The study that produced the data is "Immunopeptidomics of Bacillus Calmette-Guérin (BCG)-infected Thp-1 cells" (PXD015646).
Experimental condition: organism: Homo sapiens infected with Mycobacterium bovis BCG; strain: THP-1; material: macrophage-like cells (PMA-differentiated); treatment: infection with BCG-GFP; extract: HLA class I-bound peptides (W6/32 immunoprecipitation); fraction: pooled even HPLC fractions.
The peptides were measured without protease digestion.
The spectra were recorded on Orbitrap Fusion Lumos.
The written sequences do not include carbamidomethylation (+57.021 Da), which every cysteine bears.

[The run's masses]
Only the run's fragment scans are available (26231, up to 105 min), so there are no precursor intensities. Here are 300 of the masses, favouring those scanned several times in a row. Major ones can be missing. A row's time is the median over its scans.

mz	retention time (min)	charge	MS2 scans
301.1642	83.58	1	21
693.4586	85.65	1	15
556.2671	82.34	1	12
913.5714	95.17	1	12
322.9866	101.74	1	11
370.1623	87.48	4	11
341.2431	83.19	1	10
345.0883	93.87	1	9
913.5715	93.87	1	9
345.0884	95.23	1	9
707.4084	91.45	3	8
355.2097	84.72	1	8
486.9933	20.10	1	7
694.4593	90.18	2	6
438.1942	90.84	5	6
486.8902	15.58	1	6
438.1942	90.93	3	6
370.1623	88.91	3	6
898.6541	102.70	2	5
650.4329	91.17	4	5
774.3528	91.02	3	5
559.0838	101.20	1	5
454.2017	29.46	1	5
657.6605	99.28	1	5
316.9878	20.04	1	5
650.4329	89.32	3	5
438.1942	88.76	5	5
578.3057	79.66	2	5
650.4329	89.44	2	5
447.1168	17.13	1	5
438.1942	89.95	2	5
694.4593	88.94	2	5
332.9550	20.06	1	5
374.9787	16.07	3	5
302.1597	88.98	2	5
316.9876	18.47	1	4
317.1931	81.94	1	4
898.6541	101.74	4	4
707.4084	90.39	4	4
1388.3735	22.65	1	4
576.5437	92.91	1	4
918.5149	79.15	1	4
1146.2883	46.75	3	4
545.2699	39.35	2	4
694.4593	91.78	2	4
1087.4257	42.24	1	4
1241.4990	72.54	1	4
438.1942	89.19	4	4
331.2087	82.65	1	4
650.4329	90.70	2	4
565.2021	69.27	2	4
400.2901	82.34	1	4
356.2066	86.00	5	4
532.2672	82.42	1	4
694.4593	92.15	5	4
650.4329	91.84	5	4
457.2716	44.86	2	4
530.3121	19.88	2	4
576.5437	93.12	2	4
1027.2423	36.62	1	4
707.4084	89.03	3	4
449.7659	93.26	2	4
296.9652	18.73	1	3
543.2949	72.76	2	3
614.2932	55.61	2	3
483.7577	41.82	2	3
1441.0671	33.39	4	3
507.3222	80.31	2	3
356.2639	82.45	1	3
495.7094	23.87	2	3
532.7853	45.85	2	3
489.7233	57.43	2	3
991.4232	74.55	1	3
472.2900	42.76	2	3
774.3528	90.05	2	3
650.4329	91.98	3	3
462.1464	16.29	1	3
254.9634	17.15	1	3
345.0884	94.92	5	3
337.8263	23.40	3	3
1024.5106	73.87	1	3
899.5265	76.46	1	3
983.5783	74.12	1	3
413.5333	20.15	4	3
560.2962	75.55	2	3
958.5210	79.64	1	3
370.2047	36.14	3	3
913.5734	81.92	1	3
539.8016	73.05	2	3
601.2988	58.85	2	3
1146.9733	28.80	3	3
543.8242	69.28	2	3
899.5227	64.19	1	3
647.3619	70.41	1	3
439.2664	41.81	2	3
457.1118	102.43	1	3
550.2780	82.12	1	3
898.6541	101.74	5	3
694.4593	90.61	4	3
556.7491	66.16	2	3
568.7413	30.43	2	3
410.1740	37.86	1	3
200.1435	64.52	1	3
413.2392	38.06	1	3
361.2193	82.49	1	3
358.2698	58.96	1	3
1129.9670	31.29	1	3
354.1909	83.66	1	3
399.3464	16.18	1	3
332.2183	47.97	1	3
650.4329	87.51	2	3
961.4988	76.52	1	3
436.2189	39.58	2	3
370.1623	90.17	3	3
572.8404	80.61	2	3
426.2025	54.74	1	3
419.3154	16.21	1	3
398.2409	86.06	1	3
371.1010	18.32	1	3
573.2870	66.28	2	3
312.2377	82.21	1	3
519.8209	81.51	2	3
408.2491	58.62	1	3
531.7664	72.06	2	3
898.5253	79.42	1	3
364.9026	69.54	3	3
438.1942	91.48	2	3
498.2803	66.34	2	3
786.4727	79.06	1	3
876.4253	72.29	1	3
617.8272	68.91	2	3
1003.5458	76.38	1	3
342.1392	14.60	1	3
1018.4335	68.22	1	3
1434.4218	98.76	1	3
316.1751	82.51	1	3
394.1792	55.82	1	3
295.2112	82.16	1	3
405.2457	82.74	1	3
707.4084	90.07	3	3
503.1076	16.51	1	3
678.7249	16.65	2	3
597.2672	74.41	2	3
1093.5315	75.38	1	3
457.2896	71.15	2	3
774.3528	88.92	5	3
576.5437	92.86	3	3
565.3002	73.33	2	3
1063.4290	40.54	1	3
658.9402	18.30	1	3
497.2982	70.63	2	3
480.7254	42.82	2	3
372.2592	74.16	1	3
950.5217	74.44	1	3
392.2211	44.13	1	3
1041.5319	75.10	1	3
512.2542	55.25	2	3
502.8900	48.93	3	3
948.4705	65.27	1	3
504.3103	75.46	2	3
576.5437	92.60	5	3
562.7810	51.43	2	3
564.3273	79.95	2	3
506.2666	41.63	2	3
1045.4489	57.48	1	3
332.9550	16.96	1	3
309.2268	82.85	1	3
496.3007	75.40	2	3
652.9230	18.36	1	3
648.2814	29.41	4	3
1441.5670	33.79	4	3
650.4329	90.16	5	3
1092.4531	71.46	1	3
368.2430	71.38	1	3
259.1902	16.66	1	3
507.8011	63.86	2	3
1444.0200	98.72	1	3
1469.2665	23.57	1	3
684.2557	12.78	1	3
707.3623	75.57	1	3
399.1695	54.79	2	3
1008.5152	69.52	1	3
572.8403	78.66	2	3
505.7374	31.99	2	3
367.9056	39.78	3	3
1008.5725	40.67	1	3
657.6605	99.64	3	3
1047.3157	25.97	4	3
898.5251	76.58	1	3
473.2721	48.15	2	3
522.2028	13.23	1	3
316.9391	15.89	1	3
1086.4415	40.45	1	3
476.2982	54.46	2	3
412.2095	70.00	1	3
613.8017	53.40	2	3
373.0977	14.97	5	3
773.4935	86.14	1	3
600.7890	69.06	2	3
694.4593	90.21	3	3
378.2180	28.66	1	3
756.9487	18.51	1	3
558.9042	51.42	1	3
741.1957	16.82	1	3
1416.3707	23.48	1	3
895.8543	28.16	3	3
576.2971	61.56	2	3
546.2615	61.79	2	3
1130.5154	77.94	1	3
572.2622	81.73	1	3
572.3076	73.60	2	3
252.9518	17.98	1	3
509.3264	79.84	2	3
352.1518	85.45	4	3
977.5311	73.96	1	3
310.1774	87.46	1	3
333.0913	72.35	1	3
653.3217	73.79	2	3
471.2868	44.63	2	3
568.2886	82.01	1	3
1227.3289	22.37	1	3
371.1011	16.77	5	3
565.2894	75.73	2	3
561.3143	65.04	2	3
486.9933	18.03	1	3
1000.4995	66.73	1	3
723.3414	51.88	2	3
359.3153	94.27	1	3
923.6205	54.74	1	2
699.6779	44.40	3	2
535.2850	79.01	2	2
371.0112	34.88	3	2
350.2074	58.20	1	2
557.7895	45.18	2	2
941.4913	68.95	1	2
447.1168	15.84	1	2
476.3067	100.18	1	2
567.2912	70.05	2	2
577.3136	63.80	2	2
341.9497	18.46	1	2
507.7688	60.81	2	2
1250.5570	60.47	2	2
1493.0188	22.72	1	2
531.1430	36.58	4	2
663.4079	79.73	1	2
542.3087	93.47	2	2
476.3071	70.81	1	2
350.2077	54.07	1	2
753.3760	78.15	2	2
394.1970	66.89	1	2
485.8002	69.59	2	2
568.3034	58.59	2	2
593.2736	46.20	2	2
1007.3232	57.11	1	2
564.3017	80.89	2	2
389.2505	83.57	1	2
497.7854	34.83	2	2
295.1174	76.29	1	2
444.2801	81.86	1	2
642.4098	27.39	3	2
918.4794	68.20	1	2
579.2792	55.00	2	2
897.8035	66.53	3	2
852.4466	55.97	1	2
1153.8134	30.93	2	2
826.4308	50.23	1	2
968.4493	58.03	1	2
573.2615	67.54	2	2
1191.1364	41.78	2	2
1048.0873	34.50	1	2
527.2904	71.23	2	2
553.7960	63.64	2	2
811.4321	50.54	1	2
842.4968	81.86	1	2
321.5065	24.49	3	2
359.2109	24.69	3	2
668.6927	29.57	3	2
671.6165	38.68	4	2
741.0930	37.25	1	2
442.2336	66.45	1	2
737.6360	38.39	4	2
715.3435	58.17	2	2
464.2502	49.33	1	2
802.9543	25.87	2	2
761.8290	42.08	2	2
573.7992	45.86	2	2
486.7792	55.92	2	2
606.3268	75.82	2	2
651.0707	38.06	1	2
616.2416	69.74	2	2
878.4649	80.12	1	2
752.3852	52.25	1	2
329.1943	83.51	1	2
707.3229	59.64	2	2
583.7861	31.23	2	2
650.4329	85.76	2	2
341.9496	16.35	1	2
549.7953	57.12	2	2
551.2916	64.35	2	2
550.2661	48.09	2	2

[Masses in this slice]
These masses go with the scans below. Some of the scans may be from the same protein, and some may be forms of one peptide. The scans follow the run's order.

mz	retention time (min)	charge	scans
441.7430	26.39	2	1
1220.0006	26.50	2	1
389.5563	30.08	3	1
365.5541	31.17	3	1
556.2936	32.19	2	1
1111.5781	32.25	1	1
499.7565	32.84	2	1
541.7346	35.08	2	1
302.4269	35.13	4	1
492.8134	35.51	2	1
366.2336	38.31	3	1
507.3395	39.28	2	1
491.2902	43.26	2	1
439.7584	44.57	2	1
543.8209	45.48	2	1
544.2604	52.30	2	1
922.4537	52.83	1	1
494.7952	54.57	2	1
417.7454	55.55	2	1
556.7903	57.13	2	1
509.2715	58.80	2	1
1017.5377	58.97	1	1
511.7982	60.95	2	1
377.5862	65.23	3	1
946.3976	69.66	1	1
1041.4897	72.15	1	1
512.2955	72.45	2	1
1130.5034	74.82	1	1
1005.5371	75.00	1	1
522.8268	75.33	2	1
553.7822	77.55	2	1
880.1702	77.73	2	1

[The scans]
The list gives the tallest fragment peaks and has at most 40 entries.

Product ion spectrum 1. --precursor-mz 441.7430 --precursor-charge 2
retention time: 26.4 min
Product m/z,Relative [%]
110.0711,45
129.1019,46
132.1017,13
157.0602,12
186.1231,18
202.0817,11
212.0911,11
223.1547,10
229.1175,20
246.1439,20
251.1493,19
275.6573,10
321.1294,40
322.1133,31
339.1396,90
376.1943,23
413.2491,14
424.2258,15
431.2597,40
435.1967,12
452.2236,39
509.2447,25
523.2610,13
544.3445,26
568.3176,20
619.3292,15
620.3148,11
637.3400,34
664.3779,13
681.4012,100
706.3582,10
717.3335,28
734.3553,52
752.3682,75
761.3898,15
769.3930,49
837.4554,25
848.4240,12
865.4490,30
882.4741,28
Peak identities: y1 +L at 132.1017 | y2 +N at 246.1439 | y4 +GK at 431.2597 | y5 +L at 544.3445 | y6 +H at 681.4012 | b2 +SN at 202.0817 | b3 +H at 339.1396 | b4 +L at 452.2236 | b5 +G at 509.2447 | b6 +K at 637.3400 | b7++ +N at 376.1943 | y2-NH3 at 229.1175 | y4-H2O at 413.2491 | y6-NH3 at 664.3779 | b3-H2O at 321.1294 | b3-NH3 at 322.1133 | b4-NH3 at 435.1967 | b6-H2O at 619.3292 | b6-NH3 at 620.3148 | b7-NH3 at 734.3553 | a4 at 424.2258 | precursor at 882.4741 | int. GK at 186.1231 | int. HL-CO at 223.1547 | int. HL at 251.1493 | immonium H at 110.0711
Suggested sequence: SNHLGKNL
P(correct): 99%
Other possibilities: nothing close
From: Eukaryotic translation initiation factor 3 subunit H (EIF3H, O15372, Homo sapiens)

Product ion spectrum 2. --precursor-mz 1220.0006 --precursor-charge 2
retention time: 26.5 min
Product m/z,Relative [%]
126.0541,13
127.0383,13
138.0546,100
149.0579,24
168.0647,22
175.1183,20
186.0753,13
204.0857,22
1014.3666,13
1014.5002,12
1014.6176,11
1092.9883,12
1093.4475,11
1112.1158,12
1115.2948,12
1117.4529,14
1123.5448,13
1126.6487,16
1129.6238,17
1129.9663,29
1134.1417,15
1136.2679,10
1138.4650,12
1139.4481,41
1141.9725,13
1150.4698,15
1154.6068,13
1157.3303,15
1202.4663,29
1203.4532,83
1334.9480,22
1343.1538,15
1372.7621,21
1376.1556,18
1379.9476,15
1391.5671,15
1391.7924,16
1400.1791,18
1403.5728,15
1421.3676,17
Peak identities: none
Suggested sequence: no reliable match

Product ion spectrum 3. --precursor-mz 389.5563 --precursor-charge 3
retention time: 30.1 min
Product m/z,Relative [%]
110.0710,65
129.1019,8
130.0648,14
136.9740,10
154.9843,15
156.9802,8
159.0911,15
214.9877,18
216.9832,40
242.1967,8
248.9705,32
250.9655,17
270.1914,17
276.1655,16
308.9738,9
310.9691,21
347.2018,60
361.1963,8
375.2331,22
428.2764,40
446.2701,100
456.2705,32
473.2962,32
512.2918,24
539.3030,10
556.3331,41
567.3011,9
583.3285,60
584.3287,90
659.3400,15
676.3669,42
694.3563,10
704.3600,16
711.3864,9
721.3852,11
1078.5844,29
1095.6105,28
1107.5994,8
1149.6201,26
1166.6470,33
Peak identities: y3 +TRA at 347.2018 | y4 +V at 446.2701 | y5 +H at 583.3285 | y6 +Q at 711.3864 | b2 +RL at 270.1914 | b3 +W at 456.2705 | b4 +Q at 584.3287 | b5 +H at 721.3852 | b5++ at 361.1963 | b8++ +VTR at 539.3030 | y6-NH3 at 694.3563 | b4-NH3 at 567.3011 | b5-NH3 at 704.3600 | a2 at 242.1967 | a3 at 428.2764 | a4 at 556.3331 | precursor at 1166.6470 | immonium H at 110.0710 | immonium W at 159.0911
Suggested sequence: RLWQHVTRA
P(correct): 99%
Other possibilities: nothing close
From: Oxysterol-binding protein-related protein 5 (OSBPL5, Q9H0X9, Homo sapiens)

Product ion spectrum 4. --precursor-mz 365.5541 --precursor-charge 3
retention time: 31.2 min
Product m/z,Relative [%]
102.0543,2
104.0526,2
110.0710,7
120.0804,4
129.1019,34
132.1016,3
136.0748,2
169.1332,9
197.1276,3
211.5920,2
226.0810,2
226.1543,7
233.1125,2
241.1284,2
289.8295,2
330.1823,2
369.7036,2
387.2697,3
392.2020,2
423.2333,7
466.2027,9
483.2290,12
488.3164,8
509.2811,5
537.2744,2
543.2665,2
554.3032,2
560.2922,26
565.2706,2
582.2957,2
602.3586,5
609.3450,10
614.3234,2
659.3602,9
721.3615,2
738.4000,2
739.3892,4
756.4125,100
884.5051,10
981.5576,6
Peak identities: y3 +TRF at 423.2333 | y4 +H at 560.2922 | y5 +V at 659.3602 | y5++ at 330.1823 | y6 +P at 756.4125 | y7 +K at 884.5051 | y8 +P at 981.5576 | y4-NH3 at 543.2665 | y6-H2O at 738.4000 | y6-NH3 at 739.3892 | y6-H2O++ at 369.7036 | int. PV-CO at 169.1332 | int. PV at 197.1276 | int. PK at 226.1543 | immonium H at 110.0710 | immonium F at 120.0804
Suggested sequence: IPKPVHTRF
P(correct): 99%
Other possibilities: nothing close
From: Zinc finger CCHC domain-containing protein 8 (ZCCHC8, Q6NZY4, Homo sapiens)

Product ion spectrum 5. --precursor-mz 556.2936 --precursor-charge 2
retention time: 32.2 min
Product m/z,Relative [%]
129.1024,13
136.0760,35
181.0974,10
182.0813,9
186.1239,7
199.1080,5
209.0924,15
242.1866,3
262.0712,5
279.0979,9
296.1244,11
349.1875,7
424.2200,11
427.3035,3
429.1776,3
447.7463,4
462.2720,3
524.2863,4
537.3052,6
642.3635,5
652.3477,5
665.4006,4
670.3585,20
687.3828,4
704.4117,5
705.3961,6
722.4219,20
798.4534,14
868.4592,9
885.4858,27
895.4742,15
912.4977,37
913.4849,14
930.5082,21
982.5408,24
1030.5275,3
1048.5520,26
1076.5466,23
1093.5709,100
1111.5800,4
Peak identities: y1 +Y at 182.0813 | y2 +N at 296.1244 | y3 +K at 424.2200 | y4 +I at 537.3052 | y5 +K at 665.4006 | y6 +G at 722.4219 | y7 +Y at 885.4858 | y8 +P at 982.5408 | b8 at 930.5082 | y2-NH3 at 279.0979 | y6-NH3 at 705.3961 | y7-NH3 at 868.4592 | b2-H2O at 209.0924 | b4-H2O at 429.1776 | b6-H2O at 670.3585 | b7-H2O at 798.4534 | b8-H2O at 912.4977 | b8-NH3 at 913.4849 | a2 at 199.1080 | precursor at 1111.5800 | int. GK at 186.1239 | int. KI at 242.1866 | int. YGK at 349.1875 | int. GKIK at 427.3035 | int. YGKI at 462.2720 | immonium Y at 136.0760
Suggested sequence: EPYGKIKNY
P(correct): 99%
Other possibilities: nothing close
From: Matrin-3 (MATR3, P43243, Homo sapiens)

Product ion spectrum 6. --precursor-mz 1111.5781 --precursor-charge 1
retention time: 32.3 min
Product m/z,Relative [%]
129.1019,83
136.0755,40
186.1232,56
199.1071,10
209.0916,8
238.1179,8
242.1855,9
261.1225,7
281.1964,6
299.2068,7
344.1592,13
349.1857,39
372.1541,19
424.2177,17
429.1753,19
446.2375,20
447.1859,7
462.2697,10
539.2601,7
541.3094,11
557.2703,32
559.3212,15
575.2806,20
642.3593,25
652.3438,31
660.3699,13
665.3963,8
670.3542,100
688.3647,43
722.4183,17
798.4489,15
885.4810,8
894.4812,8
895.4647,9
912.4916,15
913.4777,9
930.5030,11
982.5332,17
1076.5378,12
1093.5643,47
The same neutral mass as scan 5, in a different charge state and at about the same time. Recurring here: scan 5's b8, y3, y5, y6, y7 and y8.
Peak identities: y3 +KNY at 424.2177 | y5 +KI at 665.3963 | y6 +G at 722.4183 | y7 +Y at 885.4810 | y8 +P at 982.5332 | b4 at 447.1859 | b5 +K at 575.2806 | b6 +I at 688.3647 | b8 +KN at 930.5030 | b4-H2O at 429.1753 | b5-H2O at 557.2703 | b6-H2O at 670.3542 | b7-H2O at 798.4489 | b8-H2O at 912.4916 | b8-NH3 at 913.4777 | a2 at 199.1071 | a6 at 660.3699 | precursor-H2O at 1093.5643 | int. GK at 186.1232 | int. KI at 242.1855 | int. PY at 261.1225 | int. GKI at 299.2068 | int. YGK at 349.1857 | int. PYGK at 446.2375 | int. YGKI at 462.2697 | int. PYGKI at 559.3212 | immonium Y at 136.0755
Suggested sequence: EPYGKIKNY
P(correct): 99%
Other possibilities: nothing close
From: Matrin-3 (MATR3, P43243, Homo sapiens)

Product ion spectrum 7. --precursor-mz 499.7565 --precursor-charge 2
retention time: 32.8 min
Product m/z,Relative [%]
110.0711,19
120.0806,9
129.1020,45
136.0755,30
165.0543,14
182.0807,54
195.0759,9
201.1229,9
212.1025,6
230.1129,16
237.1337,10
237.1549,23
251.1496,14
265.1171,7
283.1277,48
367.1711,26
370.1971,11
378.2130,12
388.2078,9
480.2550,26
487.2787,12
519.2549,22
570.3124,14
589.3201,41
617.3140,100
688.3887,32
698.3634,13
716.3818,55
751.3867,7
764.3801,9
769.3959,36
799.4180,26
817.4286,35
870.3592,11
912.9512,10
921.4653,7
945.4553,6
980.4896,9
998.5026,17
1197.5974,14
Peak identities: y1 +Y at 182.0807 | y2 +T at 283.1277 | y4 +HV at 519.2549 | y6 +HL at 769.3959 | b2 +TQ at 230.1129 | b3 +H at 367.1711 | b4 +L at 480.2550 | b5 +H at 617.3140 | b6 +V at 716.3818 | b7 +T at 817.4286 | y2-H2O at 265.1171 | y6-H2O at 751.3867 | b2-H2O at 212.1025 | b7-H2O at 799.4180 | a5 at 589.3201 | a6 at 688.3887 | precursor at 998.5026 | int. VT at 201.1229 | int. HV at 237.1337 | int. HL at 251.1496 | int. HLH at 388.2078 | int. HLHV at 487.2787 | immonium H at 110.0711 | immonium Y at 136.0755
Suggested sequence: TQHLHVTY
P(correct): 99%
Other possibilities: nothing close
From: Peroxynitrite isomerase THAP4 (THAP4, Q8WY91, Homo sapiens)

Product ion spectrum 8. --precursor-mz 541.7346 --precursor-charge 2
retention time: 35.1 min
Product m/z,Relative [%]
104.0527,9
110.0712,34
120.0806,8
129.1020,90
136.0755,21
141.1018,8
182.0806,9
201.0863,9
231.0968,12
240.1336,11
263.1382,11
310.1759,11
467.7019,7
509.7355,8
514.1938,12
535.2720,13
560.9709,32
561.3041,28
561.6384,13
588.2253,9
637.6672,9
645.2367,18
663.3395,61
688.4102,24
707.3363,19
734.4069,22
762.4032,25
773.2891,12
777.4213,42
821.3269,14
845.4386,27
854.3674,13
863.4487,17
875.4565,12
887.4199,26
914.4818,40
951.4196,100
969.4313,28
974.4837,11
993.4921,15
Peak identities: y1 +Y at 182.0806 | y2 +K at 310.1759 | y6 at 707.3363 | y7 +M[Oxidation] at 854.3674 | y8 +P at 951.4196 | b6 at 645.2367 | b7 +Q at 773.2891 | y8-CH4SO at 887.4199 | y8-NH3++ at 467.7019 | precursor-CH4SO++ at 509.7355 | int. PM[Oxidation]GPD at 514.1938 | immonium M at 104.0527 | immonium Y at 136.0755
Suggested sequence: MPM[Oxidation]GPDQKY
P(correct): 99%
Other possibilities: nothing close
From: Nuclear receptor coactivator 3 (NCOA3, Q9Y6Q9, Homo sapiens)

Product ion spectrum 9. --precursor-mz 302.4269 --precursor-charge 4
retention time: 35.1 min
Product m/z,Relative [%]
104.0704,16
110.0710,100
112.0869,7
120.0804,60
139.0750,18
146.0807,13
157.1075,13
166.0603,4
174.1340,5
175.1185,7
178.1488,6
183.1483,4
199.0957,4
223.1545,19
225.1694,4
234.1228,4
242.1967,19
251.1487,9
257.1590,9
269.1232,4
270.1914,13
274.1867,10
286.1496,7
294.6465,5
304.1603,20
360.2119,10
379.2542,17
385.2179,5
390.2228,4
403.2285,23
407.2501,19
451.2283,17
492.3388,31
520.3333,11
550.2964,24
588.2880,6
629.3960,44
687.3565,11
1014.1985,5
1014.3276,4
Peak identities: y2 +RV at 274.1867 | y3 +E at 403.2285 | y4 +F at 550.2964 | y5 +H at 687.3565 | b2 +RL at 270.1914 | b3 +H at 407.2501 | b4 +L at 520.3333 | y2-NH3 at 257.1590 | y3-H2O at 385.2179 | b3-NH3 at 390.2228 | a2 at 242.1967 | a3 at 379.2542 | a4 at 492.3388 | int. LH-CO at 223.1545 | int. LH at 251.1487 | int. ER at 286.1496 | immonium H at 110.0710 | immonium R-NH3 at 112.0869 | immonium F at 120.0804
Suggested sequence: RLHLHFERV
P(correct): 99%
Other possibilities: nothing close
From: Seizure 6-like protein 2 (SEZ6L2, Q6UXD5, Homo sapiens)

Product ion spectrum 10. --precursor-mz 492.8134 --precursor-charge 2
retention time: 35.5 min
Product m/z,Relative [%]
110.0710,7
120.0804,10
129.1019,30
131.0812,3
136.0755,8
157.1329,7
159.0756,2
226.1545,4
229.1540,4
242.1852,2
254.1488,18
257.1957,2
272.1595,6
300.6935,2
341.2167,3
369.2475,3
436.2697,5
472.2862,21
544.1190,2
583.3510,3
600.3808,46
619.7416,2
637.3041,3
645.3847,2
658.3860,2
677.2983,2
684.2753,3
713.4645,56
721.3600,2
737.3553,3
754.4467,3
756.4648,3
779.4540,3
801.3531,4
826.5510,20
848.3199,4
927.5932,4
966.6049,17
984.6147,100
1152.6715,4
Peak identities: y2 +PL at 229.1540 | y4 +SR at 472.2862 | y6 +LK at 713.4645 | y7 +I at 826.5510 | y8 +T at 927.5932 | b2 +GT at 159.0756 | b3 +I at 272.1595 | b6++ +LKS at 300.6935 | b7 +R at 756.4648 | b3-H2O at 254.1488 | b6-NH3 at 583.3510 | a2 at 131.0812 | precursor at 984.6147 | int. LK at 242.1852
Suggested sequence: GTILKSRPL
P(correct): 99%
Other possibilities: nothing close
From: Paraspeckle component 1 (PSPC1, Q8WXF1, Homo sapiens)

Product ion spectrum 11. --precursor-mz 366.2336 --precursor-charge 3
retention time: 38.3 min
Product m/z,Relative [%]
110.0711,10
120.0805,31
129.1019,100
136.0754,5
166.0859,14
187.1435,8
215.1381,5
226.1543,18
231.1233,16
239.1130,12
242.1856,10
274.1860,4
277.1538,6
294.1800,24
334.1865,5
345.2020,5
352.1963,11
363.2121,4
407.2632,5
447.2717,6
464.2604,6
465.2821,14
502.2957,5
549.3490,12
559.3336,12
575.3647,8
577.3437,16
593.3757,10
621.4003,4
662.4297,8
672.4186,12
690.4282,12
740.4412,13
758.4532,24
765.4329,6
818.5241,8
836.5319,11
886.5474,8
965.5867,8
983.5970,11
Peak identities: y1 +F at 166.0859 | y2 +K at 294.1800 | y3 +I at 407.2632 | y5 +TI at 621.4003 | y6 +H at 758.4532 | y7 +K at 886.5474 | y8 +P at 983.5970 | b5 at 577.3437 | b6 +I at 690.4282 | y2-NH3 at 277.1538 | y6-H2O at 740.4412 | y8-H2O at 965.5867 | b5-H2O at 559.3336 | b6-H2O at 672.4186 | a5 at 549.3490 | a6 at 662.4297 | int. TI-CO at 187.1435 | int. TI at 215.1381 | int. PK at 226.1543 | int. HT at 239.1130 | int. IK at 242.1856 | int. HTI-H2O at 334.1865 | int. HTI at 352.1963 | int. PKH at 363.2121 | int. PKHT at 464.2604 | int. HTII at 465.2821 | immonium H at 110.0711 | immonium F at 120.0805
Suggested sequence: LPKHTIIKF
P(correct): 99%
Other possibilities: nothing close
From: DNA-binding protein SATB2 (SATB2, Q9UPW6, Homo sapiens)

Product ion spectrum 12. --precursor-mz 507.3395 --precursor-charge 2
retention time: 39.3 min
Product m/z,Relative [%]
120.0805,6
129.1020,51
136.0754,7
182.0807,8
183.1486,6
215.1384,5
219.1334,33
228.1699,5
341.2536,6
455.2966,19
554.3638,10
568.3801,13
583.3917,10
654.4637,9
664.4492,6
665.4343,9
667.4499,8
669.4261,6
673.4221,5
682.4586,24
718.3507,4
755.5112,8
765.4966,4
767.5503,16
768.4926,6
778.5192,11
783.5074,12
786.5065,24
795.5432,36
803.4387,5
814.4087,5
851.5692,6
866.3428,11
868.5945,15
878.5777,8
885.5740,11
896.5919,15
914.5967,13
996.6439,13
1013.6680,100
Peak identities: y2 +TV at 219.1334 | y6 at 673.4221 | y7 +L at 786.5065 | y8 +V at 885.5740 | b2 +KV at 228.1699 | b3 +L at 341.2536 | b4 +N at 455.2966 | b5 +K at 583.3917 | b6 +V at 682.4586 | b7 +I at 795.5432 | b8 +T at 896.5919 | y7-H2O at 768.4926 | b6-H2O at 664.4492 | b6-NH3 at 665.4343 | b7-NH3 at 778.5192 | b8-H2O at 878.5777 | a6 at 654.4637 | a7 at 767.5503 | a8 at 868.5945 | precursor at 1013.6680 | int. IT at 215.1384
Suggested sequence: KVLNKVITV
P(correct): 99%
Other possibilities: nothing close
From: WASH complex subunit 4 (WASHC4, Q2M389, Homo sapiens)

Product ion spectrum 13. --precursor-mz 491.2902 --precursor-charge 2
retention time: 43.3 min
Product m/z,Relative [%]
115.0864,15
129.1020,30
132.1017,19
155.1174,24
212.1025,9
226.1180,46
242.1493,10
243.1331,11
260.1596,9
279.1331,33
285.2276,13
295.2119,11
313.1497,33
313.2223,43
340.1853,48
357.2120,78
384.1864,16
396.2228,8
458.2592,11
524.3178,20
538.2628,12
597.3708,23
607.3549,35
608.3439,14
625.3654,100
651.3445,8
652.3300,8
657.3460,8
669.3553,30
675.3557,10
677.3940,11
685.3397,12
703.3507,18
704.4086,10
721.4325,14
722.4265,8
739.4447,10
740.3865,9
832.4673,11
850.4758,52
Peak identities: y1 +L at 132.1017 | y2 +Q at 260.1596 | y3 +P at 357.2120 | y4 +T at 458.2592 | y6 +PN at 669.3553 | y7 +A at 740.3865 | b3 +KIA at 313.2223 | b5 +PN at 524.3178 | b6 +T at 625.3654 | b8 +PQ at 850.4758 | y2-H2O at 242.1493 | y2-NH3 at 243.1331 | y3-NH3 at 340.1853 | y6-H2O at 651.3445 | y6-NH3 at 652.3300 | b3-H2O at 295.2119 | b6-H2O at 607.3549 | b6-NH3 at 608.3439 | b7-H2O at 704.4086 | b8-H2O at 832.4673 | a3 at 285.2276 | a6 at 597.3708 | int. PN at 212.1025 | int. PQ at 226.1180 | int. PNT at 313.1497 | int. APNT at 384.1864 | int. IAPN at 396.2228 | int. PNTPQ at 538.2628
Suggested sequence: KIAPNTPQL
P(correct): 99%
Other possibilities: nothing close
From: BOS complex subunit NOMO1 (NOMO1, Q15155, Homo sapiens) (or a close relative)

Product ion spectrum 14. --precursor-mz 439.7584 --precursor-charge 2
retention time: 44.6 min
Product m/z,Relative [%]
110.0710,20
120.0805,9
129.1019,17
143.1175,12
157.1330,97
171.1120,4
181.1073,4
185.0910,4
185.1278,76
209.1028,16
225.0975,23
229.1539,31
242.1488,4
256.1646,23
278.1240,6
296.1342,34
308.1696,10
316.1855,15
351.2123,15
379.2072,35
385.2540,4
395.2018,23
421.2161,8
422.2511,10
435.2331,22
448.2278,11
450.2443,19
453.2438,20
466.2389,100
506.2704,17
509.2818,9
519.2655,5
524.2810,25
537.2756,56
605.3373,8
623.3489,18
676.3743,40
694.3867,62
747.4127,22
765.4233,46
Peak identities: y2 +PL at 229.1539 | y3 +S at 316.1855 | y4 +H at 453.2438 | y5 +A at 524.2810 | y6 +V at 623.3489 | y7 +A at 694.3867 | y8 +A at 765.4233 | b2 +LA at 185.1278 | b3 +A at 256.1646 | b8 at 747.4127 | y4-H2O at 435.2331 | y5-H2O at 506.2704 | y6-H2O at 605.3373 | y7-H2O at 676.3743 | a2 at 157.1330 | int. AV-CO at 143.1175 | int. AV at 171.1120 | int. AH-CO at 181.1073 | int. SP at 185.0910 | int. AH at 209.1028 | int. HS at 225.0975 | int. AAV at 242.1488 | int. AHS-H2O at 278.1240 | int. AHS at 296.1342 | int. VAH at 308.1696 | int. AVAH at 379.2072 | int. VAHS at 395.2018 | immonium H at 110.0710
Suggested sequence: LAAVAHSPL
P(correct): 99%
Other possibilities: nothing close
From: Helicase MOV-10 (MOV10, Q9HCE1, Homo sapiens)

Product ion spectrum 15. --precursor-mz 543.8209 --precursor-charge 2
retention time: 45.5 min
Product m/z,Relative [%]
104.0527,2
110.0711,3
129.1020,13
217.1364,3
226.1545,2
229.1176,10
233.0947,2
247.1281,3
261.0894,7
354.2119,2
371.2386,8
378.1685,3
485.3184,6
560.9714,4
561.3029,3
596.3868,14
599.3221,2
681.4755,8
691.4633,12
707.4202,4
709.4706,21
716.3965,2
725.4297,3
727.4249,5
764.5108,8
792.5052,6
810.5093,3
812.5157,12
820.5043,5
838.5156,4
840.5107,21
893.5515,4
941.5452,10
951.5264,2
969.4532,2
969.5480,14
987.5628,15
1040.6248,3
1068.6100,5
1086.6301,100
Peak identities: y2 +EV at 247.1281 | y3 +M at 378.1685 | y6 +PKL at 716.3965 | b3 +RLT at 371.2386 | b5 +PK at 596.3868 | b6 +L at 709.4706 | b7 +M at 840.5107 | b8 +E at 969.5480 | y2-H2O at 229.1176 | b3-NH3 at 354.2119 | b6-H2O at 691.4633 | a6 at 681.4755 | a7 at 812.5157 | precursor at 1086.6301 | int. PKLME at 599.3221 | immonium M at 104.0527
Suggested sequence: RLTPKLMEV
P(correct): 99%
Other possibilities: nothing close
From: Eukaryotic translation initiation factor 3 subunit H (EIF3H, O15372, Homo sapiens)

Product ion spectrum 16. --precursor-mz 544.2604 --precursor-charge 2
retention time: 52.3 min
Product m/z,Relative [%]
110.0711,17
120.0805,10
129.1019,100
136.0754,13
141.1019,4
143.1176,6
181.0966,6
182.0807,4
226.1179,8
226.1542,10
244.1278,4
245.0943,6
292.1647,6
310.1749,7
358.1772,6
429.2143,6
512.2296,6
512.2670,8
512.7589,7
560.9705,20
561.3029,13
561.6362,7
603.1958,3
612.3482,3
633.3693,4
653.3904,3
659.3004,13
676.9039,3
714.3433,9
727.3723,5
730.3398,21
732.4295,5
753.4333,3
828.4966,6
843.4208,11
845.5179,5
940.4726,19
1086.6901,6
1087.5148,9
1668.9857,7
Peak identities: y1 +Y at 182.0807 | y2 +K at 310.1749 | y4 +SD at 512.2296 | y5 +F at 659.3004 | y6 +A at 730.3398 | y7 +L at 843.4208 | y8 +P at 940.4726 | b2 +M[Oxidation]P at 245.0943 | b3 +L at 358.1772 | b4 +A at 429.2143 | y2-H2O at 292.1647 | b2-CH4SO at 181.0966 | b7-CH4SO at 714.3433 | precursor at 1087.5148 | immonium F at 120.0805 | immonium Y at 136.0754
Suggested sequence: M[Oxidation]PLAFSDKY
P(correct): 99%
Other possibilities: nothing close
From: Dynactin subunit 4 (DCTN4, Q9UJW0, Homo sapiens)

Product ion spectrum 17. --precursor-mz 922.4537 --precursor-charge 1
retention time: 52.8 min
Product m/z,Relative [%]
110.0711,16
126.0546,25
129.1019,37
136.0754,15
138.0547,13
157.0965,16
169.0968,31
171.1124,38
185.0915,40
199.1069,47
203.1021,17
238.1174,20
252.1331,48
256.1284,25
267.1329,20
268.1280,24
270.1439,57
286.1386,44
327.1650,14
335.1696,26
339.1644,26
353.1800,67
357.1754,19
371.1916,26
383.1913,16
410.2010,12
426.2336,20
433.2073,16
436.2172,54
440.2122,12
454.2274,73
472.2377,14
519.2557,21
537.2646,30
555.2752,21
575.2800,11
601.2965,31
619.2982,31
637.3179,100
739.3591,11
Peak identities: y2 +TF at 267.1329 | y6 at 637.3179 | b2 +TP at 199.1069 | b3 +S at 286.1386 | b4 +P at 383.1913 | b5 +A at 454.2274 | b6 +T at 555.2752 | b5-H2O at 436.2172 | b6-H2O at 537.2646 | b8-H2O at 739.3591 | a2 at 171.1124 | a5 at 426.2336 | int. PS-CO at 157.0965 | int. PA at 169.0968 | int. PS at 185.0915 | int. TT at 203.1021 | int. SPA-H2O at 238.1174 | int. PAT-H2O at 252.1331 | int. SPA at 256.1284 | int. PAT at 270.1439 | int. PSPA at 353.1800 | int. SPAT at 357.1754 | int. PATT at 371.1916 | int. PATTT at 472.2377
Suggested sequence: TPSPATTTF
P(correct): 99%
Other possibilities: nothing close
From: Zinc finger RNA-binding protein (ZFR, Q96KR1, Homo sapiens)

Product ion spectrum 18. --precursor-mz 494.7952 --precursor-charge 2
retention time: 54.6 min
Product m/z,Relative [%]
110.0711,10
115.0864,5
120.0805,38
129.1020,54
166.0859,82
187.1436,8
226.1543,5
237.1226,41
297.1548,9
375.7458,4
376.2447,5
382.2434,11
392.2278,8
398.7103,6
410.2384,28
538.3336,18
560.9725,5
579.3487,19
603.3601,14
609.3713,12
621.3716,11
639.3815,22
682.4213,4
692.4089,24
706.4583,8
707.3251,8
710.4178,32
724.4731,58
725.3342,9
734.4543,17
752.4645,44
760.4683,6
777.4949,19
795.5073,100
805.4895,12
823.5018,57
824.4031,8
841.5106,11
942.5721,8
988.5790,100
Peak identities: y1 +F at 166.0859 | y2 +A at 237.1226 | y5 +KTI at 579.3487 | b2 +KP at 226.1543 | b4 +SP at 410.2384 | b5 +K at 538.3336 | b6 +T at 639.3815 | b7 +I at 752.4645 | b8 +A at 823.5018 | b4-H2O at 392.2278 | b6-H2O at 621.3716 | b7-H2O at 734.4543 | b8-H2O at 805.4895 | a4 at 382.2434 | a7 at 724.4731 | a8 at 795.5073 | precursor at 988.5790 | immonium F at 120.0805
Suggested sequence: KPSPKTIAF
P(correct): 95%
Other possibilities: nothing close
From: rRNA-processing protein UTP23 homolog (UTP23, Q9BRU9, Homo sapiens)

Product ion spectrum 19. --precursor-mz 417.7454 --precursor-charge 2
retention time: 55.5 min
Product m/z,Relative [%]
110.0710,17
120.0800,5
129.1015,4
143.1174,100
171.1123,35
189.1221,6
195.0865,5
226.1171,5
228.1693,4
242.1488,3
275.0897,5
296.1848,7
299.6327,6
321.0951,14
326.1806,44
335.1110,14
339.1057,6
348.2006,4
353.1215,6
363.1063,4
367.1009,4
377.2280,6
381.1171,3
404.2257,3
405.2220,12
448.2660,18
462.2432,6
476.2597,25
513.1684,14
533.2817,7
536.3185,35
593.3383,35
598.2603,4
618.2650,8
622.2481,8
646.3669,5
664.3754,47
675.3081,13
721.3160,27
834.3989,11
Peak identities: y2 +GL at 189.1221 | y3 +H at 326.1806 | y5 +PL at 536.3185 | y6 +G at 593.3383 | y7 +A at 664.3754 | b2 +GL at 171.1123 | b3 +A at 242.1488 | b7 at 646.3669 | a2 at 143.1174 | int. HG at 195.0865 | int. AGP at 226.1171 | int. PLH at 348.2006 | int. GPLH at 405.2220 | immonium H at 110.0710
Suggested sequence: GLAGPLHGL
P(correct): 70%
Other possibilities: AVAGLPHAV [25%]
From: Citrate synthase, mitochondrial (CS, O75390, Homo sapiens), if the peptide is right

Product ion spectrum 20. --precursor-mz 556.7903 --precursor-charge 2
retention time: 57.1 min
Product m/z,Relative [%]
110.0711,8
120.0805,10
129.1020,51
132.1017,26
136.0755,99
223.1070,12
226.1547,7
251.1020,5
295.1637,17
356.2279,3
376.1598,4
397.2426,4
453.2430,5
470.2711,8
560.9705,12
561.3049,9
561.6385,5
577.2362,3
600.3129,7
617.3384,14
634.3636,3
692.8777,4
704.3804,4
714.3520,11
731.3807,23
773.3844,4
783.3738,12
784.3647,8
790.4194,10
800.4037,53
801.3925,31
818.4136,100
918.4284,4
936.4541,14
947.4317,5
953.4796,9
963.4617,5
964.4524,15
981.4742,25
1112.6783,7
Peak identities: y1 +L at 132.1017 | y2 +Y at 295.1637 | b3 +KLN at 356.2279 | b4 +N at 470.2711 | b5 +F at 617.3384 | b6 +N at 731.3807 | b7 +S at 818.4136 | b8 +Y at 981.4742 | b4-NH3 at 453.2430 | b5-NH3 at 600.3129 | b6-NH3 at 714.3520 | b7-H2O at 800.4037 | b7-NH3 at 801.3925 | b8-H2O at 963.4617 | b8-NH3 at 964.4524 | a7 at 790.4194 | a8 at 953.4796 | int. SY-CO at 223.1070 | int. SY at 251.1020 | int. NNF at 376.1598 | immonium F at 120.0805 | immonium Y at 136.0755
Suggested sequence: KLNNFNSYL
P(correct): 99%
Other possibilities: nothing close
From: Rap guanine nucleotide exchange factor 1 (RAPGEF1, Q13905, Homo sapiens)

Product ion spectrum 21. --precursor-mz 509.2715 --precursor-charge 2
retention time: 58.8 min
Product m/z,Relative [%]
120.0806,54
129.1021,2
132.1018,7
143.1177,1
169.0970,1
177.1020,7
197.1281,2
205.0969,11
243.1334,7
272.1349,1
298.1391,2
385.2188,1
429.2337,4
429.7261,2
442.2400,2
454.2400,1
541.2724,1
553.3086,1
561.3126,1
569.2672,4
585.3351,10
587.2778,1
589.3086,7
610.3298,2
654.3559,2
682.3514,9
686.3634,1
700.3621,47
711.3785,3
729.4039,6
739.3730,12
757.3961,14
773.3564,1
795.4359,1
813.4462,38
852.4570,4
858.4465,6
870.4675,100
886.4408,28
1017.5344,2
Peak identities: y1 +L at 132.1018 | y4 +PAE at 429.2337 | y5 +R at 585.3351 | y6 +D at 700.3621 | y7 +I at 813.4462 | y8 +G at 870.4675 | b2 +FG at 205.0969 | b5 +IDR at 589.3086 | b6 +P at 686.3634 | b7 +A at 757.3961 | b8 +E at 886.4408 | y2-H2O at 243.1334 | y6-H2O at 682.3514 | y7-H2O at 795.4359 | y8-H2O at 852.4570 | a2 at 177.1020 | a5 at 561.3126 | a7 at 729.4039 | a8 at 858.4465 | precursor at 1017.5344 | int. PA at 169.0970 | int. DR at 272.1349 | int. PAE at 298.1391 | int. IDR at 385.2188 | int. GIDR at 442.2400 | int. RPAE at 454.2400 | immonium F at 120.0806
Suggested sequence: FGIDRPAEL
P(correct): 99%
Other possibilities: nothing close
From: SURP and G-patch domain-containing protein 1 (SUGP1, Q8IWZ8, Homo sapiens)

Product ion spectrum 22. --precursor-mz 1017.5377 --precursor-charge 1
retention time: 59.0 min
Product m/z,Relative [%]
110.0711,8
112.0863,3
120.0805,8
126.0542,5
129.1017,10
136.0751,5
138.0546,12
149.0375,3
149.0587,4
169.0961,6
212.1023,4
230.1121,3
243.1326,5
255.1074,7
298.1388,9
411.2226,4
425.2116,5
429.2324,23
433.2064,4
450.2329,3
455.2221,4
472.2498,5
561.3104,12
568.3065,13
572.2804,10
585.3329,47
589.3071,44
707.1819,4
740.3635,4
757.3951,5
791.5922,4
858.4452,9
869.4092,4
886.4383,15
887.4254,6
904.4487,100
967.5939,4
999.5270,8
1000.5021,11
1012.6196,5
Same neutral mass as scan 21, in a different charge state and at about the same time. Shared peaks include scan 21's b5, b7, b8, y4 and y5.
Peak identities: y4 at 429.2324 | y5 +R at 585.3329 | b4 at 433.2064 | b5 +R at 589.3071 | b7 +PA at 757.3951 | b8 +E at 886.4383 | y2-H2O at 243.1326 | y4-H2O at 411.2226 | y5-NH3 at 568.3065 | b5-NH3 at 572.2804 | b7-NH3 at 740.3635 | b8-NH3 at 869.4092 | a5 at 561.3104 | a8 at 858.4452 | precursor-H2O at 999.5270 | precursor-NH3 at 1000.5021 | int. PA at 169.0961 | int. PAE at 298.1388 | immonium R-NH3 at 112.0863 | immonium F at 120.0805
Suggested sequence: FGIDRPAEL
P(correct): 99%
Other possibilities: nothing close
From: SURP and G-patch domain-containing protein 1 (SUGP1, Q8IWZ8, Homo sapiens)

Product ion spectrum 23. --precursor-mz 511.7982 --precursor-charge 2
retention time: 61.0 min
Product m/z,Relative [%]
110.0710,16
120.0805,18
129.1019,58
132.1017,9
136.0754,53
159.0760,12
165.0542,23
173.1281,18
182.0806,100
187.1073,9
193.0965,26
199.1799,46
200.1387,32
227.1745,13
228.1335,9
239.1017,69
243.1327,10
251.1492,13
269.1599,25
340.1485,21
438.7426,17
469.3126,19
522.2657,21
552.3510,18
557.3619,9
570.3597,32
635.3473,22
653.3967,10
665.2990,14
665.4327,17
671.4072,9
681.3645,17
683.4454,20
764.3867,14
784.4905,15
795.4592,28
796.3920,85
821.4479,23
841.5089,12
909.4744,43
Peak identities: y1 +Y at 182.0806 | y2 +G at 239.1017 | y3 +T at 340.1485 | y7 at 795.4592 | b2 +NL at 228.1335 | b4 +KI at 469.3126 | b5 +T at 570.3597 | b6 +I at 683.4454 | b7 +T at 784.4905 | b8 +G at 841.5089 | b5-H2O at 552.3510 | b6-H2O at 665.4327 | a2 at 200.1387 | int. TG at 159.0760 | immonium Y at 136.0754
Suggested sequence: NLKITITGY
P(correct): 99%
Other possibilities: nothing close
From: BOS complex subunit NOMO1 (NOMO1, Q15155, Homo sapiens) (or a close relative)

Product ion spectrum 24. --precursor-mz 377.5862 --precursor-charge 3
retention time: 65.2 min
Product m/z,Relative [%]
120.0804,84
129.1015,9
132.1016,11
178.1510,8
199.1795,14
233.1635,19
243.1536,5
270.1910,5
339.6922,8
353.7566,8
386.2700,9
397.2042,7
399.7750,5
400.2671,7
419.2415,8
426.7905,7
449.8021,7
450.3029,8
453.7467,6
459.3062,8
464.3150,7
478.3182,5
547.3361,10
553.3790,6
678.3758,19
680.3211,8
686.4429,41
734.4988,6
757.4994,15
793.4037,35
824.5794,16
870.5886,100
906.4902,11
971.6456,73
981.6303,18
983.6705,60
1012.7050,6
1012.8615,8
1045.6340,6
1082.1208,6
Peak identities: y1 +L at 132.1016 | y6 at 757.4994 | y7 +L at 870.5886 | y8 +L at 983.6705 | b5 at 686.4429 | b6++ +L at 400.2671 | b7++ +V at 449.8021 | y7-H2O++ at 426.7905 | b8-H2O at 981.6303 | a2 at 233.1635 | int. LR at 270.1910 | immonium F at 120.0804
Suggested sequence: FLLRRLVTL
P(correct): 99%
Other possibilities: nothing close
From: B-cell receptor-associated protein 31 (BCAP31, P51572, Homo sapiens)

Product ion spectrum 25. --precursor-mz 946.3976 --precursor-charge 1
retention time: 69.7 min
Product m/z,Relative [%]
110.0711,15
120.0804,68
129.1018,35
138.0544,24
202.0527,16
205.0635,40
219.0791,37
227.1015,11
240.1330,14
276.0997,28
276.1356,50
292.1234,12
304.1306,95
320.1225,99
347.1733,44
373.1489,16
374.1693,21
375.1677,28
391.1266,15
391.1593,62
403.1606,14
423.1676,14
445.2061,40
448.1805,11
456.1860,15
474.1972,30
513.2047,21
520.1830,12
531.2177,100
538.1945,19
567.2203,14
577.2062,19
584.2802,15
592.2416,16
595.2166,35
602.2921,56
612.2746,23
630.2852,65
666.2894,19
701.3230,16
Peak identities: b3 +DGF at 320.1225 | b4 +A at 391.1593 | b5 +M[Oxidation] at 538.1945 | b6 +G at 595.2166 | b4-H2O at 373.1489 | b5-CH4SO at 474.1972 | b5-H2O at 520.1830 | b6-CH4SO at 531.2177 | b6-H2O at 577.2062 | b7-CH4SO at 630.2852 | b8-CH4SO at 701.3230 | a3 at 292.1234 | a6 at 567.2203 | int. AM[Oxidation]G at 276.0997 | int. GFA at 276.1356 | int. M[Oxidation]GV at 304.1306 | int. AM[Oxidation]GV at 375.1677 | int. GFAM[Oxidation] at 423.1676 | immonium F at 120.0804
Suggested sequence: DGFAM[Oxidation]GVAY
P(correct): 90%
Other possibilities: nothing close
From: WASH complex subunit 4 (WASHC4, Q2M389, Homo sapiens)

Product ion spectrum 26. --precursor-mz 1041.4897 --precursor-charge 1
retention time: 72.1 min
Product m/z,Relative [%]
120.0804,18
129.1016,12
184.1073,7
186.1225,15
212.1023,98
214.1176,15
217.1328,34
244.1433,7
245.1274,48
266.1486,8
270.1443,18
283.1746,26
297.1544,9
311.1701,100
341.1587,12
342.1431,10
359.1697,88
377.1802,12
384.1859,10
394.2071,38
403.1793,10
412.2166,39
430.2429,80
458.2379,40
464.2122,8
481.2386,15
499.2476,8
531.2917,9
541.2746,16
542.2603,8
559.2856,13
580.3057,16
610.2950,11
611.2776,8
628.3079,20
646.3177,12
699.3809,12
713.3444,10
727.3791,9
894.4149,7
Peak identities: y8 at 894.4149 | b2 +FP at 245.1274 | b3 +N at 359.1697 | b4 +V at 458.2379 | b5 +T at 559.2856 | b6 +S at 646.3177 | b5-H2O at 541.2746 | b5-NH3 at 542.2603 | b6-H2O at 628.3079 | b7-H2O at 727.3791 | a2 at 217.1328 | a4 at 430.2429 | a5 at 531.2917 | int. PNV at 311.1701 | int. TSVD at 403.1793 | int. PNVT at 412.2166 | int. PNVTS at 499.2476 | immonium F at 120.0804
Suggested sequence: FPNVTSVDY
P(correct): 99%
Other possibilities: nothing close
From: EEF1A lysine methyltransferase 4 (EEF1AKMT4, P0DPD7, Homo sapiens) (or a close relative)

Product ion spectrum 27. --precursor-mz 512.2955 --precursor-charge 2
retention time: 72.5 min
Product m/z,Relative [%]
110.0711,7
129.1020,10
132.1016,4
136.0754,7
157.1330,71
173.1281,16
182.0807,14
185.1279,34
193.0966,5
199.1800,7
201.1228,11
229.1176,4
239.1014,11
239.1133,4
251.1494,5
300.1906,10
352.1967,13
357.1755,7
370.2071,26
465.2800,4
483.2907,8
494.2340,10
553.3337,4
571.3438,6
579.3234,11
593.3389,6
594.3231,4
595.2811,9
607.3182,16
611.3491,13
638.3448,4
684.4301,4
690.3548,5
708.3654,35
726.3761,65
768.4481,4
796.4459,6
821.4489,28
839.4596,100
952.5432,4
Peak identities: y1 +L at 132.1016 | y3 +HT at 370.2071 | y4 +L at 483.2907 | y5 +Q at 611.3491 | y6 +D at 726.3761 | y7 +L at 839.4596 | y8 +L at 952.5432 | b2 +AL at 185.1279 | y3-H2O at 352.1967 | y4-H2O at 465.2800 | y5-H2O at 593.3389 | y5-NH3 at 594.3231 | y6-H2O at 708.3654 | y7-H2O at 821.4489 | a2 at 157.1330 | int. LD-CO at 201.1228 | int. LD at 229.1176 | int. HT at 239.1133 | int. LH at 251.1494 | int. LDQ at 357.1755 | int. DQLH at 494.2340 | immonium H at 110.0711
Suggested sequence: ALLDQLHTL
P(correct): 99%
Other possibilities: nothing close
From: Nuclear receptor coactivator 3 (NCOA3, Q9Y6Q9, Homo sapiens)

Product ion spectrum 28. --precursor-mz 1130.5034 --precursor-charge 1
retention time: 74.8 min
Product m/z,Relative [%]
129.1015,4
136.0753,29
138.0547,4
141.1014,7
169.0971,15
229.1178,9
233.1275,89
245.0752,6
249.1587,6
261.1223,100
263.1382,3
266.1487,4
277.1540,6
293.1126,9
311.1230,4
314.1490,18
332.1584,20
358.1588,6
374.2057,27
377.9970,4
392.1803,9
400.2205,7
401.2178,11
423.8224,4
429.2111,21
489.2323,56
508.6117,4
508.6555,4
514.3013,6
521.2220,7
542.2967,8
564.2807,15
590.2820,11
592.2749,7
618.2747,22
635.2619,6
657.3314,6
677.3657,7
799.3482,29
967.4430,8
Peak identities: y2 +EY at 311.1230 | y6 at 799.3482 | y8 +PA at 967.4430 | b2 +YP at 261.1223 | b3 +A at 332.1584 | b4 +P at 429.2111 | b5 +Y at 592.2749 | y2-H2O at 293.1126 | y4-H2O at 521.2220 | a2 at 233.1275 | a4 at 401.2178 | a5 at 564.2807 | int. PA-CO at 141.1014 | int. PA at 169.0971 | int. LD at 229.1178 | int. DE at 245.0752 | int. YL-CO at 249.1587 | int. PAP at 266.1487 | int. YL at 277.1540 | int. LDE at 358.1588 | int. PYL at 374.2057 | int. YLD at 392.1803 | int. PYLD at 489.2323 | int. PAPYL at 542.2967 | int. PYLDE at 618.2747 | immonium Y at 136.0753
Suggested sequence: YPAPYLDEY
P(correct): 99%
Other possibilities: nothing close
From: E3 ubiquitin-protein ligase UBR1 (UBR1, Q8IWV7, Homo sapiens)

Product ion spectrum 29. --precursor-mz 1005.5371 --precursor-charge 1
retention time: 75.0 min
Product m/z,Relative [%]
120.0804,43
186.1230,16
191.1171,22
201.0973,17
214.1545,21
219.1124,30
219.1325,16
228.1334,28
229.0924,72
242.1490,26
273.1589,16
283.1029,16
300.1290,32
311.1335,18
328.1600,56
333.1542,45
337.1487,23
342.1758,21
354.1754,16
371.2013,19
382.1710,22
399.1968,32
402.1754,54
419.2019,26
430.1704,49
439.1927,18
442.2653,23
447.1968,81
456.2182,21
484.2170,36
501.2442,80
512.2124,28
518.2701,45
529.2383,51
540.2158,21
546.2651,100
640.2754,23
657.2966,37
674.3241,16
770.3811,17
Peak identities: y2 +SL at 219.1325 | b2 +FA at 219.1124 | b3 +N at 333.1542 | b4 +N at 447.1968 | b5 +V at 546.2651 | b6 +Q at 674.3241 | y4-H2O at 442.2653 | b4-NH3 at 430.1704 | b5-NH3 at 529.2383 | b6-NH3 at 657.2966 | b7-NH3 at 770.3811 | a2 at 191.1171 | a4 at 419.2019 | a5 at 518.2701 | int. ANN at 300.1290 | int. NNV at 328.1600 | int. NVQ at 342.1758 | int. ANNV at 399.1968 | int. NNVQ at 456.2182 | immonium F at 120.0804
Suggested sequence: FANNVQLSL
P(correct): 99%
Other possibilities: nothing close
From: Insulin-induced gene 1 protein (INSIG1, O15503, Homo sapiens)

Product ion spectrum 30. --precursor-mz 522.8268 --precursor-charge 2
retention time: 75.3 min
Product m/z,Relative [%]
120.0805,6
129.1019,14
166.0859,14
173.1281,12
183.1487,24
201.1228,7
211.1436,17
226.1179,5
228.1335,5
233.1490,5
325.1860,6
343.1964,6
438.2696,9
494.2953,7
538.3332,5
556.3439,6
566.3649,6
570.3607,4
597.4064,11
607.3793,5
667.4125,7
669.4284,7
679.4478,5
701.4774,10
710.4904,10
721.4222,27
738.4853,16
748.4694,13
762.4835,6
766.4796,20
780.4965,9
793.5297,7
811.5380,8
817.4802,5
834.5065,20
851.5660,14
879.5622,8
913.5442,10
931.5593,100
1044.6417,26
Peak identities: y1 +F at 166.0859 | y4 +KTV at 494.2953 | y5 +L at 607.3793 | y6 +N at 721.4222 | y7 +I at 834.5065 | y8 +P at 931.5593 | b2 +LP at 211.1436 | b4 +IN at 438.2696 | b6 +LK at 679.4478 | b7 +T at 780.4965 | b8 +V at 879.5622 | y7-NH3 at 817.4802 | y8-H2O at 913.5442 | b7-H2O at 762.4835 | a2 at 183.1487 | a8 at 851.5660 | precursor at 1044.6417 | int. TV-CO at 173.1281 | int. TV at 201.1228 | int. IN at 228.1335 | int. PIN at 325.1860 | int. PINLK at 566.3649 | int. PINLKT at 667.4125 | immonium F at 120.0805
Suggested sequence: LPINLKTVF
P(correct): 99%
Other possibilities: nothing close
From: von Willebrand factor A domain-containing protein 8 (VWA8, A3KMH1, Homo sapiens)

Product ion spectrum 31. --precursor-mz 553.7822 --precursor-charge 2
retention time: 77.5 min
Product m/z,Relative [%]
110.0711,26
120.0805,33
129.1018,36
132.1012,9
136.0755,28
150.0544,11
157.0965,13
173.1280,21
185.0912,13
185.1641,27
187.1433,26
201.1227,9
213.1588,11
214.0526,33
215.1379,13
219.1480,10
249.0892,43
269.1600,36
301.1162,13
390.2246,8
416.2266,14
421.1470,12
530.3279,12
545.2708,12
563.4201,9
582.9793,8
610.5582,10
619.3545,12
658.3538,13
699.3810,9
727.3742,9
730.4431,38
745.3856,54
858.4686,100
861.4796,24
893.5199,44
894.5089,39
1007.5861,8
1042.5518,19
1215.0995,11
Peak identities: y1 +L at 132.1012 | y2 +H at 269.1600 | y3 +F at 416.2266 | y4 +E at 545.2708 | y5 +L at 658.3538 | y6 +S at 745.3856 | y7 +L at 858.4686 | b2 +TM[Oxidation] at 249.0892 | y6-H2O at 727.3742 | b2-CH4SO at 185.0912 | immonium H at 110.0711 | immonium F at 120.0805
Suggested sequence: TM[Oxidation]LSLEFHL
P(correct): 99%
Other possibilities: nothing close
From: Protection of telomeres protein 1 (POT1, Q9NUX5, Homo sapiens)

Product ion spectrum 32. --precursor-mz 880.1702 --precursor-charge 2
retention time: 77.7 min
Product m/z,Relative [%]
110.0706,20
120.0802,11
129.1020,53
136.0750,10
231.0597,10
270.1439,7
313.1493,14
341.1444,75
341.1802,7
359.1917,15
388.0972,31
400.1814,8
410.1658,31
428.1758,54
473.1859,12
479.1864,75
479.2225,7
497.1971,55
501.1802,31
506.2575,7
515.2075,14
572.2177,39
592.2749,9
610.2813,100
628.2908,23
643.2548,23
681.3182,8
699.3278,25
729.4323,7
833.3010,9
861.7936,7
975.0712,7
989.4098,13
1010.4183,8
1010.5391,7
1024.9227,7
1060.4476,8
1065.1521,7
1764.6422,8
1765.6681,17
Peak identities: none
Suggested sequence: unknown

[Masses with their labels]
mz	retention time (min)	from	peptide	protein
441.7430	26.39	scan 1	SNHLGKNL	EIF3H
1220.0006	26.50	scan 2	unlabelled	-
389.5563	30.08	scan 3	RLWQHVTRA	OSBPL5
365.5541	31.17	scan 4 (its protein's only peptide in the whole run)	IPKPVHTRF	ZCCHC8 (rests on one peptide)
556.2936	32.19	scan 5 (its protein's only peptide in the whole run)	EPYGKIKNY	MATR3 (rests on one peptide)
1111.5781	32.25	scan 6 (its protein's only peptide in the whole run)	EPYGKIKNY	MATR3 (rests on one peptide)
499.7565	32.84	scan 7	TQHLHVTY	THAP4
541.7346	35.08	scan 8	MPM[Oxidation]GPDQKY	NCOA3
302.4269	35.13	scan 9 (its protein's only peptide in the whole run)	RLHLHFERV	SEZ6L2 (rests on one peptide)
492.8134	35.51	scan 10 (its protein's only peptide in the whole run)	GTILKSRPL	PSPC1 (rests on one peptide)
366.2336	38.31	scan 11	LPKHTIIKF	SATB2
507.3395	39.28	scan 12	KVLNKVITV	WASHC4
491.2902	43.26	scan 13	KIAPNTPQL	NOMO1 (or a close relative)
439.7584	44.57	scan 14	LAAVAHSPL	MOV10
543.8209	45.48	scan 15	RLTPKLMEV	EIF3H
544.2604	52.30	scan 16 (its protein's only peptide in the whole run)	M[Oxidation]PLAFSDKY	DCTN4 (rests on one peptide)
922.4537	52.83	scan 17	TPSPATTTF	ZFR
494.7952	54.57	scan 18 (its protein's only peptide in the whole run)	KPSPKTIAF	UTP23 (rests on one peptide)
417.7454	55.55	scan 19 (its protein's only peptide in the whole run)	GLAGPLHGL (uncertain)	CS, if the peptide is right (rests on one peptide)
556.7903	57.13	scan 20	KLNNFNSYL	RAPGEF1
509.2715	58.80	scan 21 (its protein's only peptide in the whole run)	FGIDRPAEL	SUGP1 (rests on one peptide)
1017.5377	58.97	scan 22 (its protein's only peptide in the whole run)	FGIDRPAEL	SUGP1 (rests on one peptide)
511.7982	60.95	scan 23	NLKITITGY	NOMO1 (or a close relative)
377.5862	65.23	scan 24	FLLRRLVTL	BCAP31
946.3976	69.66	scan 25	DGFAM[Oxidation]GVAY	WASHC4
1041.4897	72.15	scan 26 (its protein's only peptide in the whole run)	FPNVTSVDY	EEF1AKMT4 (or a close relative) (rests on one peptide)
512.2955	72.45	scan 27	ALLDQLHTL	NCOA3
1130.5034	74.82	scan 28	YPAPYLDEY	UBR1
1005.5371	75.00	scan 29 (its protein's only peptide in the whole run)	FANNVQLSL	INSIG1 (rests on one peptide)
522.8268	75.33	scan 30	LPINLKTVF	VWA8
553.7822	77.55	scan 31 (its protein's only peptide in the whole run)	TM[Oxidation]LSLEFHL	POT1 (rests on one peptide)
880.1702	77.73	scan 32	unlabelled	-

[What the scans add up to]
- Scans 1 and 15: 2 peptides of Eukaryotic translation initiation factor 3 subunit H (EIF3H, O15372, Homo sapiens). These scans cover residues 168-176 and 236-243 of its 352 residues.
- Scans 8 and 27: 2 peptides of Nuclear receptor coactivator 3 (NCOA3, Q9Y6Q9, Homo sapiens). These scans cover residues 1052-1060 and 1415-1423 of its 1424 residues.
- Scans 12 and 25: 2 peptides of WASH complex subunit 4 (WASHC4, Q2M389, Homo sapiens). These scans cover residues 85-93 and 1048-1056 of its 1173 residues.
- Scans 13 and 23: 2 peptides of BOS complex subunit NOMO1 (NOMO1, Q15155, Homo sapiens). These scans cover residues 392-400 and 949-957 of its 1222 residues. Each could also come from a close relative.